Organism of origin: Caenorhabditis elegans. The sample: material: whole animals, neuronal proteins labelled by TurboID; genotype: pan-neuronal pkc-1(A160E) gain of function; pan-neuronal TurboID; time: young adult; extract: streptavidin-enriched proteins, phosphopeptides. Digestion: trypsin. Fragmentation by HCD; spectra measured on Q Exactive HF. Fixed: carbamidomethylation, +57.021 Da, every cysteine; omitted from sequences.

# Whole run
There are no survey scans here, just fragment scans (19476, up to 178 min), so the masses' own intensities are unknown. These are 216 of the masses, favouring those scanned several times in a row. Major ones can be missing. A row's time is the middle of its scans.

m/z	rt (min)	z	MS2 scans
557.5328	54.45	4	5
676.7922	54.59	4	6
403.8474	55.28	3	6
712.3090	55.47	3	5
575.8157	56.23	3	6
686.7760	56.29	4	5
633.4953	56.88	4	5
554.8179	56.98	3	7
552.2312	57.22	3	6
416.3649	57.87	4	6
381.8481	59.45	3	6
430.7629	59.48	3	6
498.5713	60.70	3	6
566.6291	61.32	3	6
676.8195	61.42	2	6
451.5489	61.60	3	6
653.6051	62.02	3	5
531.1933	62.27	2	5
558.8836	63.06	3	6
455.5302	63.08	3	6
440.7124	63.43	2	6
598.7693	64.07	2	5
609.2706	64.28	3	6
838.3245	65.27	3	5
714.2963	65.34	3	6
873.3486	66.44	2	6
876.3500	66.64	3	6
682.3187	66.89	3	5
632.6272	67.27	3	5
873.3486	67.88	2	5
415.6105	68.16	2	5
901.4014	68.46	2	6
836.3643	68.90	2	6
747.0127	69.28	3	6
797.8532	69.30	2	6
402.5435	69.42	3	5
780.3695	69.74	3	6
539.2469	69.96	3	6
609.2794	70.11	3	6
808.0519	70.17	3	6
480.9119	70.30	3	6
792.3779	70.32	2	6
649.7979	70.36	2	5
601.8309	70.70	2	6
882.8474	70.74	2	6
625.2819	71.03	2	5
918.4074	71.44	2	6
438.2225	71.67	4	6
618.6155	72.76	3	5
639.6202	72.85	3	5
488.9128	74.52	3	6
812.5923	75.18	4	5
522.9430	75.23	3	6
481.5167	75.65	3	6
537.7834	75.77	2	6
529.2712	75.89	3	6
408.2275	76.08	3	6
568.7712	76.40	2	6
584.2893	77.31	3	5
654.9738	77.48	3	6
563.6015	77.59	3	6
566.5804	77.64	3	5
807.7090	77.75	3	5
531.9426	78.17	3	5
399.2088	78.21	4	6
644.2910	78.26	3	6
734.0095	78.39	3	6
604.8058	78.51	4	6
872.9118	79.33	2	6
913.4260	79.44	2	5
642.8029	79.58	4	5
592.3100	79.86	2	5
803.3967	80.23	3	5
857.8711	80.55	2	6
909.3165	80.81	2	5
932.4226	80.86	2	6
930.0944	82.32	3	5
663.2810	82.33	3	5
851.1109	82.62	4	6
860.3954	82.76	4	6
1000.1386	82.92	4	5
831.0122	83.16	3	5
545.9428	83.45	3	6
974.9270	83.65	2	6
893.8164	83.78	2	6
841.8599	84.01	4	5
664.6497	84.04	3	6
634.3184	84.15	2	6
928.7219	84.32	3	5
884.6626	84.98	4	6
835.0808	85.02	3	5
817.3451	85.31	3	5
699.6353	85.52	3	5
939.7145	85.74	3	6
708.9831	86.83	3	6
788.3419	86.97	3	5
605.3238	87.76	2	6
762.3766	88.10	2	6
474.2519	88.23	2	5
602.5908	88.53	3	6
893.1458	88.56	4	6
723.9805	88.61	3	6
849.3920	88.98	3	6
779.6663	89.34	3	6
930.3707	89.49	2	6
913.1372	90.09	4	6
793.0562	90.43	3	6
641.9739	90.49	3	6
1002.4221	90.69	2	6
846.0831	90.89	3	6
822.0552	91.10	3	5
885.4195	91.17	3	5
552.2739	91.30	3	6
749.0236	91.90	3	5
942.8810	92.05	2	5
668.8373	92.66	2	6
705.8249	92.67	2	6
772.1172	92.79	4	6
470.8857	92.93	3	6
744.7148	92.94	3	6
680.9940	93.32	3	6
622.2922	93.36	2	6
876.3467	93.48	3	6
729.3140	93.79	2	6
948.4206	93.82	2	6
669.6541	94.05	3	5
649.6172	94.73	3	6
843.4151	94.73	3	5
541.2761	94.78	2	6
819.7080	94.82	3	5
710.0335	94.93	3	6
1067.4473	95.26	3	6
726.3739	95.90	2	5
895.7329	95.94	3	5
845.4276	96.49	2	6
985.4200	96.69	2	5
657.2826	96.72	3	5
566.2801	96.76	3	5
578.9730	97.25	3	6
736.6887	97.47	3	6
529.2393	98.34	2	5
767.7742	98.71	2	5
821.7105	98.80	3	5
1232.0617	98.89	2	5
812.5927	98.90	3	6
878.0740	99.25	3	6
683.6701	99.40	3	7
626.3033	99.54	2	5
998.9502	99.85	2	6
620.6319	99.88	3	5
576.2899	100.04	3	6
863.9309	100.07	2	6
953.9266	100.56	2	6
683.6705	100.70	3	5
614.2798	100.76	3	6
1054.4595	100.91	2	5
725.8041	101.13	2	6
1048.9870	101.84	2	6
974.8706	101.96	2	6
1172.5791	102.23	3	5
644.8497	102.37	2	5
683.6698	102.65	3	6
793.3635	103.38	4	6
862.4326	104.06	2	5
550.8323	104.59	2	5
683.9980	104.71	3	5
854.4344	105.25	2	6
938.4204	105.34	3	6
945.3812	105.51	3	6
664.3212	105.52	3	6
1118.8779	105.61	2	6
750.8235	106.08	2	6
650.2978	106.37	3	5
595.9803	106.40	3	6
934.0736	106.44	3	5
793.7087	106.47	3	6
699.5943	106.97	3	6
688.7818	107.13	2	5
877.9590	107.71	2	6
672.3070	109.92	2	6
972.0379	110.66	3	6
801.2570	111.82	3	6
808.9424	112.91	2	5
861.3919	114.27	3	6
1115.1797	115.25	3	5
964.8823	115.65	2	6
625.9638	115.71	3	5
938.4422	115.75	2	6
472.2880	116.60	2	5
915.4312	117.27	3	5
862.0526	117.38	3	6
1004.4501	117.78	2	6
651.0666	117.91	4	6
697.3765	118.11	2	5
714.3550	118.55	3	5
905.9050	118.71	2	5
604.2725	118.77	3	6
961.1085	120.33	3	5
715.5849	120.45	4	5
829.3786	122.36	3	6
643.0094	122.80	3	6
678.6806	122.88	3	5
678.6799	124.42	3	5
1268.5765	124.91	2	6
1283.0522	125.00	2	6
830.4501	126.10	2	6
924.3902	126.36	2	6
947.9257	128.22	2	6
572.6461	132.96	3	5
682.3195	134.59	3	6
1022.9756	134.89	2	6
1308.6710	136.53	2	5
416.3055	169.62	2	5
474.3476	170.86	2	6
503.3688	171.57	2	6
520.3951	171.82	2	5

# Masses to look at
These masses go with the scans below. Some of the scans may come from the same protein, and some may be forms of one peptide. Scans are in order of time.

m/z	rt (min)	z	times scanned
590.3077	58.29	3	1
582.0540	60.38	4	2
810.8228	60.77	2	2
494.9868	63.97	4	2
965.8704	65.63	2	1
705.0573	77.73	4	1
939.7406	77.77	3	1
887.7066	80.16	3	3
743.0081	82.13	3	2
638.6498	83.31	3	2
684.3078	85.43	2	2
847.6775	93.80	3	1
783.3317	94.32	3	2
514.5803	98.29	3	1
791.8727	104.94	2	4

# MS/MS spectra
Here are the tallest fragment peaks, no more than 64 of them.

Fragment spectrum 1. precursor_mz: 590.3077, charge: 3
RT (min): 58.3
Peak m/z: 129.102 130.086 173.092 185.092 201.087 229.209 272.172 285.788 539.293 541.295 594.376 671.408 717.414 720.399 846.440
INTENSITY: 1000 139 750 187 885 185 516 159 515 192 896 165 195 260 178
Proposed sequence: AEEPVKRPST[+79.9663]PPKPR [75%]; AEEPVKRPS[+79.9663]TPPKPR [15%]
Source protein: Chromo domain-containing protein cec-3 (cec-3, P45968)
Matched peaks, assuming the first: [(173.092, "a2"), (185.092, "internal PS"), (201.087, "b2"), (272.172, "y2"), (539.293, "b10-H3PO4++"), (594.376, "y5"), (671.408, "y12-H3PO4++"), (720.399, "y12++")]

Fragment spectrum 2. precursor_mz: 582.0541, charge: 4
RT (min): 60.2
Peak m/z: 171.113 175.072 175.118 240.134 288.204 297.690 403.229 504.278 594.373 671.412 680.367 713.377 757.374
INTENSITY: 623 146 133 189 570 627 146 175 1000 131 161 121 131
Proposed sequence: AVEEKAEEPVKRPST[+79.9663]PPKPR [65%]; AVEEKAEEPVKRPS[+79.9663]TPPKPR [25%]
Source protein: Chromo domain-containing protein cec-3 (cec-3, P45968)
Matched peaks, assuming the first: [(171.113, "b2"), (175.118, "y1"), (297.690, "y5++"), (594.373, "y5"), (671.412, "y12-H3PO4++"), (757.374, "b7")]

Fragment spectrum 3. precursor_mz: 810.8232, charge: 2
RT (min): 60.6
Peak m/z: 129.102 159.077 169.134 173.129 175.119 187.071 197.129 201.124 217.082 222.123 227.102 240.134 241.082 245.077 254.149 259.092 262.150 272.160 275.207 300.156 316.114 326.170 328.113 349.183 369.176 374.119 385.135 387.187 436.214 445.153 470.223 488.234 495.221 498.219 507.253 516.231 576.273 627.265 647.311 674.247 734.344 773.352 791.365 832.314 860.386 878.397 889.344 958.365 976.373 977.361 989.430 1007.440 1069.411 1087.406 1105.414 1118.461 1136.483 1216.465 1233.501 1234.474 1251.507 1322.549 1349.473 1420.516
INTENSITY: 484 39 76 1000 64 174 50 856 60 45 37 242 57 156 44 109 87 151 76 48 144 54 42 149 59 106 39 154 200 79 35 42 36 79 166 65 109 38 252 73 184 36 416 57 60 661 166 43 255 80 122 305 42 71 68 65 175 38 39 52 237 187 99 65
Proposed sequence: SLADEESGSAS[+79.9663]ASSSR [99%]
Source protein: 5'-AMP-activated protein kinase catalytic subunit alpha-2 (aak-2, Q95ZQ4)
Matched peaks: [(159.077, "internal SA"), (173.129, "a2"), (175.119, "y1"), (187.071, "internal AD"), (201.124, "b2"), (217.082, "internal ES"), (241.082, "internal EE-H2O"), (245.077, "internal DE"), (254.149, "b3-H2O"), (259.092, "internal EE"), (262.150, "y2"), (272.160, "b3"), (300.156, "internal LAD"), (316.114, "internal ADE"), (349.183, "y3"), (369.176, "b4-H2O"), (374.119, "internal DEE"), (387.187, "b4"), (436.214, "y4"), (445.153, "internal ADEE"), (488.234, "a5"), (498.219, "b5-H2O"), (507.253, "y5"), (516.231, "b5"), (576.273, "y6-H3PO4"), (627.265, "b6-H2O"), (647.311, "y7-H3PO4"), (674.247, "y6"), (734.344, "y8-H3PO4"), (791.365, "y9-H3PO4"), (832.314, "y8"), (878.397, "y10-H3PO4"), (889.344, "y9"), (958.365, "y10-H2O"), (976.373, "y10"), (1007.440, "y11-H3PO4"), (1087.406, "y11-H2O"), (1105.414, "y11"), (1136.483, "y12-H3PO4"), (1234.474, "y12"), (1251.507, "y13-H3PO4"), (1322.549, "y14-H3PO4"), (1349.473, "y13"), (1420.516, "y14")]

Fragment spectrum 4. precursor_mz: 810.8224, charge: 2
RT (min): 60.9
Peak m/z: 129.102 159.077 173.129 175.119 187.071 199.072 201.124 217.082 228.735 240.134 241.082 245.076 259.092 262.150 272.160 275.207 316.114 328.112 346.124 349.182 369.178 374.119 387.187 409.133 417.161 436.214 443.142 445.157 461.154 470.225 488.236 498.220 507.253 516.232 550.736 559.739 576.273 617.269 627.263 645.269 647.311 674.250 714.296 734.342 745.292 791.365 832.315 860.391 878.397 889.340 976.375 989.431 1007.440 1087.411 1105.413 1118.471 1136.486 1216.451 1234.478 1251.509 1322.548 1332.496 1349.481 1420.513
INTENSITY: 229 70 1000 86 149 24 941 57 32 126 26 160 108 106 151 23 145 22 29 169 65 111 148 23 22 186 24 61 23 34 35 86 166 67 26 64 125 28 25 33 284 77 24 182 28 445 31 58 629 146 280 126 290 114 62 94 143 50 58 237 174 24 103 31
The same precursor as scan 3 and at about the same time. The peaks in common include that scan's y5, y6, y8, y9, y10, y11, y13 and y14.
Proposed sequence: SLADEESGSAS[+79.9663]ASSSR [98%]
Source protein: 5'-AMP-activated protein kinase catalytic subunit alpha-2 (aak-2, Q95ZQ4)
Matched peaks: [(159.077, "internal SA"), (173.129, "a2"), (175.119, "y1"), (187.071, "internal AD"), (199.072, "internal ES-H2O"), (201.124, "b2"), (217.082, "internal ES"), (241.082, "internal EE-H2O"), (245.076, "internal DE"), (259.092, "internal EE"), (262.150, "y2"), (272.160, "b3"), (316.114, "internal ADE"), (328.112, "internal EES-H2O"), (346.124, "internal EES"), (349.182, "y3"), (369.178, "b4-H2O"), (374.119, "internal DEE"), (387.187, "b4"), (436.214, "y4"), (445.157, "internal ADEE"), (461.154, "internal DEES"), (488.236, "a5"), (498.220, "b5-H2O"), (507.253, "y5"), (516.232, "b5"), (576.273, "y6-H3PO4"), (627.263, "b6-H2O"), (645.269, "b6"), (647.311, "y7-H3PO4"), (674.250, "y6"), (714.296, "b7-H2O"), (734.342, "y8-H3PO4"), (745.292, "y7"), (791.365, "y9-H3PO4"), (832.315, "y8"), (878.397, "y10-H3PO4"), (889.340, "y9"), (976.375, "y10"), (1007.440, "y11-H3PO4"), (1087.411, "y11-H2O"), (1105.413, "y11"), (1136.486, "y12-H3PO4"), (1216.451, "y12-H2O"), (1251.509, "y13-H3PO4"), (1322.548, "y14-H3PO4"), (1349.481, "y13"), (1420.513, "y14")]

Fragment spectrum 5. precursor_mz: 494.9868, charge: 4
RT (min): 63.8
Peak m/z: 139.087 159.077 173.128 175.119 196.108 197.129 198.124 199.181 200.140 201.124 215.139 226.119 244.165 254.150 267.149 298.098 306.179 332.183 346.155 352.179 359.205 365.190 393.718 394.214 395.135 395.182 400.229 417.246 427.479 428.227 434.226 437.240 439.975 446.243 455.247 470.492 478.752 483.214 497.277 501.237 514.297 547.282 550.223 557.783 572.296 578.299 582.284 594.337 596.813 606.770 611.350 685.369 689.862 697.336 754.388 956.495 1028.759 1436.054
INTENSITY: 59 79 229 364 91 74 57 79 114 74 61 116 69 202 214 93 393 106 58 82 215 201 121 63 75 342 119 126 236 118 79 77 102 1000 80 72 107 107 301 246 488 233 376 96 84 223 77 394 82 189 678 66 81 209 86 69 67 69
Proposed sequence: S[+79.9663]SSKESVVHCGKPPLER [40%]; SS[+79.9663]SKESVVHCGKPPLER [35%]; SSS[+79.9663]KESVVHCGKPPLER [25%]
Source protein: Copine family protein 2 (cpna-2, Q09221)
Matched peaks, assuming the first: [(175.119, "y1"), (306.179, "y5++"), (346.155, "internal CGK"), (365.190, "y9+++"), (417.246, "y3"), (437.240, "internal PPLE"), (470.492, "p-H3PO4++++"), (478.752, "y8++"), (483.214, "internal HCGK"), (497.277, "y4-NH3"), (514.297, "y4"), (547.282, "y9++"), (596.813, "y10++"), (611.350, "y5"), (689.862, "y12++"), (754.388, "y13++"), (956.495, "y8")]

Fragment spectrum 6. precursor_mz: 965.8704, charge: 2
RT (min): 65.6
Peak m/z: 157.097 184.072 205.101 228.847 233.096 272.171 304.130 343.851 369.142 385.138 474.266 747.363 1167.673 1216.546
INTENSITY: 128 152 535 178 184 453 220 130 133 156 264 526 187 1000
Proposed sequence: TMAES[+79.9663]DPENESADTTPR [90%]
Source protein: Phosphoinositide phospholipase C (pll-1, Q8IA76)
Matched peaks: [(205.101, "a2"), (233.096, "b2"), (272.171, "y2"), (304.130, "b3"), (474.266, "y4"), (747.363, "y7"), (1216.546, "y11")]

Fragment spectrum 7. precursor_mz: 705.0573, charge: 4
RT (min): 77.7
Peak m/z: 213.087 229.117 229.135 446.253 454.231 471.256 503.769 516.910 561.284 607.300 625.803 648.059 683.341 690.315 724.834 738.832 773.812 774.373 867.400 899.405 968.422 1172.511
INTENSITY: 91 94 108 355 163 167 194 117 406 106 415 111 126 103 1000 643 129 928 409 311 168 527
Proposed sequence: KLDNPDTDSGEVS[+79.9663]EEDDSLASTTRR [90%]
Source protein: Phosphoinositide phospholipase C (pll-1, Q8IA76)
Matched peaks: [(213.087, "internal PD"), (229.117, "internal LD"), (446.253, "y8++"), (454.231, "b4-NH3"), (471.256, "b4"), (503.769, "y9++"), (561.284, "y10++"), (625.803, "y11++"), (683.341, "b6"), (690.315, "y12++"), (724.834, "y13-H3PO4++"), (773.812, "y13++"), (774.373, "y14-H3PO4++"), (867.400, "y16-H3PO4++"), (899.405, "b8"), (968.422, "b9-H2O"), (1172.511, "b11")]

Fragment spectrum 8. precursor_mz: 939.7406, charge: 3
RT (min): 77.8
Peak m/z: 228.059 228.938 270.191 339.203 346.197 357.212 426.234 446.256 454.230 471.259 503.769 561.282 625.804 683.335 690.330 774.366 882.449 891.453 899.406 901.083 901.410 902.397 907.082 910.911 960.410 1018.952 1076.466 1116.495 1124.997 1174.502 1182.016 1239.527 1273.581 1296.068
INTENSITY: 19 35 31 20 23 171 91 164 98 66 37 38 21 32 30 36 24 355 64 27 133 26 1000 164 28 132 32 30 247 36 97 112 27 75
The same neutral mass as scan 7, at another charge and at about the same time. Recurring here: that scan's b4, b6, b8, y8++, y9++, y10++, y11++ and y12++.
Proposed sequence: KLDNPDTDSGEVS[+79.9663]EEDDSLASTTRR [85%]; KLDNPDTDS[+79.9663]GEVSEEDDSLASTTRR [15%]
Source protein: Phosphoinositide phospholipase C (pll-1, Q8IA76)
Matched peaks, assuming the first: [(339.203, "b3-H2O"), (346.197, "y6++"), (357.212, "b3"), (446.256, "y8++"), (454.230, "b4-NH3"), (471.259, "b4"), (503.769, "y9++"), (561.282, "y10++"), (625.804, "y11++"), (683.335, "b6"), (690.330, "y12++"), (774.366, "y14-H3PO4++"), (899.406, "b8"), (907.082, "p-H3PO4+++"), (910.911, "y17-H3PO4++"), (1018.952, "y19-H3PO4++"), (1076.466, "y20-H3PO4++"), (1124.997, "y21-H3PO4++"), (1182.016, "y22-H3PO4++"), (1239.527, "y23-H3PO4++"), (1296.068, "y24-H3PO4++")]

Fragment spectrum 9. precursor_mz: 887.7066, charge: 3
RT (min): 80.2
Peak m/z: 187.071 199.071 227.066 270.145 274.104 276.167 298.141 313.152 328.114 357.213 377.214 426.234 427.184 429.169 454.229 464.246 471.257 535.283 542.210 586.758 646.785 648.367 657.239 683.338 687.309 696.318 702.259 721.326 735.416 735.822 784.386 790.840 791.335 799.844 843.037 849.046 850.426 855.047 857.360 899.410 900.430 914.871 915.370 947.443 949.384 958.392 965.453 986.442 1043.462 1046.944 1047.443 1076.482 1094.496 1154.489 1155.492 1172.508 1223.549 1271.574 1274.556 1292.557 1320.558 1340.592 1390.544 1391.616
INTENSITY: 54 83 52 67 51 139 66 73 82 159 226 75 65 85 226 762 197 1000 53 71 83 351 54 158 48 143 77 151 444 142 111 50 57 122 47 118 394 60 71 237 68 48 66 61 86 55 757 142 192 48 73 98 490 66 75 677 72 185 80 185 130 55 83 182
Against scan 8, this peptide measures about 156.10 Da lighter. Shared peaks include that scan's b3, b4, b6 and b8.
Proposed sequence: KLDNPDTDSGEVS[+79.9663]EEDDSLASTTR [99%]
Source protein: Phosphoinositide phospholipase C (pll-1, Q8IA76)
Matched peaks: [(187.071, "internal GE"), (274.104, "internal SGE"), (276.167, "y2"), (357.213, "b3"), (377.214, "y3"), (454.229, "b4-NH3"), (464.246, "y4"), (471.257, "b4"), (535.283, "y5"), (586.758, "b11++"), (646.785, "y12-H3PO4++"), (648.367, "y6"), (683.338, "b6"), (696.318, "y13-H3PO4++"), (784.386, "b7"), (799.844, "b15-H3PO4++"), (850.426, "y8"), (855.047, "p-H3PO4+++"), (857.360, "b16-H3PO4++"), (899.410, "b8"), (914.871, "b17-H3PO4++"), (915.370, "b17-H3PO4++ M+1"), (947.443, "y9-H2O"), (958.392, "b18-H3PO4++"), (965.453, "y9"), (986.442, "b9"), (1043.462, "b10"), (1046.944, "y20-H3PO4++"), (1047.443, "y20-H3PO4++ M+1"), (1076.482, "y10-H2O"), (1094.496, "y10"), (1154.489, "b11-H2O"), (1155.492, "b11-H2O M+1"), (1172.508, "b11"), (1223.549, "y11"), (1271.574, "b12"), (1292.557, "y12-H3PO4"), (1340.592, "b13-H3PO4"), (1390.544, "y12"), (1391.616, "y13-H3PO4")]

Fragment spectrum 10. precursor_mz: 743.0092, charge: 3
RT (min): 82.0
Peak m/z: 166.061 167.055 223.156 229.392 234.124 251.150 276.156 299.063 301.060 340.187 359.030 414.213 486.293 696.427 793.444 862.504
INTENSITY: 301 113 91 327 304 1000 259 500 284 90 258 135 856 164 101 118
Proposed sequence: LHYEQTADKT[+79.9663]PS[+79.9663]PIPLEK [75%]; LHYEQT[+79.9663]ADKTPS[+79.9663]PIPLEK [10%]
Source protein: Copine family protein 2 (cpna-2, Q09221)
Matched peaks, assuming the first: [(223.156, "a2"), (251.150, "b2"), (276.156, "y2"), (340.187, "internal PLE"), (414.213, "b3"), (486.293, "y4"), (696.427, "y6"), (862.504, "y8-H3PO4")]

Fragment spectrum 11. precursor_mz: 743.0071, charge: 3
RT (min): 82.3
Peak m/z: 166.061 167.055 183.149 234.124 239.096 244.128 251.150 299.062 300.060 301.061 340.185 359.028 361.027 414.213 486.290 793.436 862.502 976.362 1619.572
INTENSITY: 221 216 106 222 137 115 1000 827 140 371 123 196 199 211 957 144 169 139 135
Proposed sequence: LHYEQTADKT[+79.9663]PS[+79.9663]PIPLEK [45%]; LHYEQT[+79.9663]ADKTPS[+79.9663]PIPLEK [10%]
Source protein: Copine family protein 2 (cpna-2, Q09221), if the peptide is right
Matched peaks, assuming the first: [(244.128, "internal DK"), (251.150, "b2"), (340.185, "internal PLE"), (414.213, "b3"), (486.290, "y4"), (862.502, "y8-H3PO4")]

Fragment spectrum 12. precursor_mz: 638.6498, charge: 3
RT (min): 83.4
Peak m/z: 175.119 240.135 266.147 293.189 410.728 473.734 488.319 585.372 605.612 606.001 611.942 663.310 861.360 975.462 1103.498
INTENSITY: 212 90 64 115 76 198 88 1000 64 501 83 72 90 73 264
Proposed sequence: RFETEES[+79.9663]IEKPTVIR [85%]
Source protein: Copine family protein 2 (cpna-2, Q09221)
Matched peaks: [(175.119, "y1"), (293.189, "y5++"), (488.319, "y4"), (585.372, "y5"), (663.310, "b5"), (1103.498, "b9-H3PO4")]

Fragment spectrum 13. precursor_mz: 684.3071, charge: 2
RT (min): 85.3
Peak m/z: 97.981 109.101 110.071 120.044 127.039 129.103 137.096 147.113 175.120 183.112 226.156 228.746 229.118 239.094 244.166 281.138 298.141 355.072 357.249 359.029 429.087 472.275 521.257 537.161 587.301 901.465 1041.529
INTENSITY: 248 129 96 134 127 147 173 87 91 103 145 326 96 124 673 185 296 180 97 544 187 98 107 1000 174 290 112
Proposed sequence: LDS[+79.9663]ASNIDDLPK [98%]
Source protein: Replication stress response regulator SDE2 (sde-2, G5EC45)
Matched peaks: [(129.103, "y1-H2O"), (147.113, "y1"), (226.156, "y2-H2O"), (229.118, "b2"), (244.166, "y2"), (298.141, "b3-H3PO4"), (357.249, "y3"), (472.275, "y4"), (521.257, "y10-H3PO4++"), (587.301, "y5"), (901.465, "y8"), (1041.529, "y10-H3PO4")]

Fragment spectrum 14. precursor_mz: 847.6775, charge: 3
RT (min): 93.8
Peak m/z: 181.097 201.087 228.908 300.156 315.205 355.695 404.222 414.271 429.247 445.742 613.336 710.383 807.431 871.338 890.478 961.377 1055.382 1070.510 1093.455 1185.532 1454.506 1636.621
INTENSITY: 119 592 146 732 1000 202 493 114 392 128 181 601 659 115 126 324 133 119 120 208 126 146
Proposed sequence: MEVHDFSDMSCDVT[+79.9663]PPPSPGGAK [90%]
Source protein: 5'-AMP-activated protein kinase catalytic subunit alpha-2 (aak-2, Q95ZQ4)
Matched peaks: [(355.695, "y8++"), (404.222, "y9++"), (429.247, "y5"), (445.742, "y10-H3PO4++"), (613.336, "y7"), (710.383, "y8"), (807.431, "y9"), (890.478, "y10-H3PO4"), (961.377, "b8"), (1185.532, "y12-NH3"), (1454.506, "b12"), (1636.621, "b14-H3PO4")]

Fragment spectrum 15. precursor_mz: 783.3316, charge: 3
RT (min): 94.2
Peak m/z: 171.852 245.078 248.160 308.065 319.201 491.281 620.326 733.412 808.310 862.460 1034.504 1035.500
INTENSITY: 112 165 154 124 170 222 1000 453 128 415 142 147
Proposed sequence: ASS[+79.9663]PEKQFDEDGDEIEATATK [75%]; AS[+79.9663]SPEKQFDEDGDEIEATATK [15%]
Source protein: C2H2-type domain-containing protein (CELE_ZK185.1, U4PR50)
Matched peaks, assuming the first: [(245.078, "internal DE"), (248.160, "y2"), (308.065, "b3-H2O"), (319.201, "y3"), (491.281, "y5"), (620.326, "y6"), (733.412, "y7"), (808.310, "b7"), (862.460, "y8"), (1034.504, "y10"), (1035.500, "y10 M+1")]

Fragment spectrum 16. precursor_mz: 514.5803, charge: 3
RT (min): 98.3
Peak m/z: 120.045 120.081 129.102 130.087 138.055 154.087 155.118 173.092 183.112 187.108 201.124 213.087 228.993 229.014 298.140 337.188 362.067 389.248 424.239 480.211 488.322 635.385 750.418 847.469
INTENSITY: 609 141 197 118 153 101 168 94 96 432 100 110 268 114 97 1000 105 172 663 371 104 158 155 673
Proposed sequence: EAS[+79.9663]LDVPDFVNKK [90%]
Source protein: Copine family protein 2 (cpna-2, Q09221)
Matched peaks: [(120.081, "immonium F"), (129.102, "y1-H2O"), (130.087, "y1-NH3"), (173.092, "a2"), (389.248, "y3"), (424.239, "y7++"), (488.322, "y4"), (635.385, "y5"), (750.418, "y6"), (847.469, "y7")]

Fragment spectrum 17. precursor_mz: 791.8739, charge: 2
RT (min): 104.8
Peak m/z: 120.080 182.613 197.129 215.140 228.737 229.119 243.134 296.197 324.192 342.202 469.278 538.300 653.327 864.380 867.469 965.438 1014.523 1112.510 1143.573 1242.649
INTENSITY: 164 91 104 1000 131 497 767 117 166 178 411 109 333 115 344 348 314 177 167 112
Proposed sequence: EIVEFTIDS[+79.9663]PAGPK [99%]
Source protein: Cyclin-dependent kinase 11.1 (cdk-11.1, Q09437)
Matched peaks: [(120.080, "immonium F"), (215.140, "a2"), (229.119, "internal VE"), (243.134, "b2"), (324.192, "b3-H2O"), (342.202, "b3"), (469.278, "y5"), (538.300, "y6-H3PO4"), (653.327, "y7-H3PO4"), (864.380, "y8"), (867.469, "y9-H3PO4"), (965.438, "y9"), (1014.523, "y10-H3PO4"), (1112.510, "y10"), (1143.573, "y11-H3PO4"), (1242.649, "y12-H3PO4")]

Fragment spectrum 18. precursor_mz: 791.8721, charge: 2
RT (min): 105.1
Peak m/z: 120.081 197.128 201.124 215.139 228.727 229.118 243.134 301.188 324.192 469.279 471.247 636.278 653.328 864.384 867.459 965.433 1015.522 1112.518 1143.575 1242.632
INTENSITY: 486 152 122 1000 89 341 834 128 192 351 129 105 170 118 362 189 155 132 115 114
Same precursor as scan 17 and at about the same time. The peaks in common include that scan's b2, y5, y8, y9 and y10.
Proposed sequence: EIVEFTIDS[+79.9663]PAGPK [99%]
Source protein: Cyclin-dependent kinase 11.1 (cdk-11.1, Q09437)
Matched peaks: [(120.081, "immonium F"), (201.124, "internal VE-CO"), (215.139, "a2"), (229.118, "internal VE"), (243.134, "b2"), (301.188, "y3"), (324.192, "b3-H2O"), (469.279, "y5"), (471.247, "b4"), (636.278, "y6"), (653.328, "y7-H3PO4"), (864.384, "y8"), (867.459, "y9-H3PO4"), (965.433, "y9"), (1112.518, "y10"), (1143.575, "y11-H3PO4"), (1242.632, "y12-H3PO4")]

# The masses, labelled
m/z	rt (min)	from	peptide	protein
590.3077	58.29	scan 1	AEEPVKRPST[+79.9663]PPKPR (site uncertain)	cec-3
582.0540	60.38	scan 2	AVEEKAEEPVKRPST[+79.9663]PPKPR (site uncertain)	cec-3
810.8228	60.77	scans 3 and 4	SLADEESGSAS[+79.9663]ASSSR	aak-2
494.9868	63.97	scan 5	S[+79.9663]SSKESVVHCGKPPLER (site uncertain)	cpna-2
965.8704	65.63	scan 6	TMAES[+79.9663]DPENESADTTPR	pll-1
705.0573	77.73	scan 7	KLDNPDTDSGEVS[+79.9663]EEDDSLASTTRR	pll-1
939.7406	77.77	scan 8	KLDNPDTDSGEVS[+79.9663]EEDDSLASTTRR (site uncertain)	pll-1
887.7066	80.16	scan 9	KLDNPDTDSGEVS[+79.9663]EEDDSLASTTR	pll-1
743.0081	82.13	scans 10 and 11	LHYEQTADKT[+79.9663]PS[+79.9663]PIPLEK (site uncertain)	cpna-2
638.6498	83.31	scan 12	RFETEES[+79.9663]IEKPTVIR	cpna-2
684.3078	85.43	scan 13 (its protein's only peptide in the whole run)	LDS[+79.9663]ASNIDDLPK	sde-2 (rests on one peptide)
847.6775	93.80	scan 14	MEVHDFSDMSCDVT[+79.9663]PPPSPGGAK	aak-2
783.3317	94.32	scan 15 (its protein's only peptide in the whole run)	ASS[+79.9663]PEKQFDEDGDEIEATATK (site uncertain)	C2H2-type domain-containing protein (U4PR50) (rests on one peptide)
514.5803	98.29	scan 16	EAS[+79.9663]LDVPDFVNKK	cpna-2
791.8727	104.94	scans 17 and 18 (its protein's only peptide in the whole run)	EIVEFTIDS[+79.9663]PAGPK	cdk-11.1 (rests on one peptide)

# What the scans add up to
- Scans 1 and 2: 2 peptides of Chromo domain-containing protein cec-3 (cec-3, P45968). These scans cover residues 213-232 of its 339 residues.
- Scans 3, 4 and 14: 2 peptides of 5'-AMP-activated protein kinase catalytic subunit alpha-2 (aak-2, Q95ZQ4). These scans cover residues 535-550 and 584-606 of its 626 residues.
- Scans 5, 10, 12 and 16: 4 peptides of Copine family protein 2 (cpna-2, Q09221). These scans cover residues 692-704, 763-780, 824-838 and 1448-1464 of its 7705 residues. Scan 11 may belong here too.
- Scans 6, 7, 8 and 9: 3 peptides of Phosphoinositide phospholipase C (pll-1, Q8IA76). These scans cover residues 2-18 and 510-534 of its 1068 residues.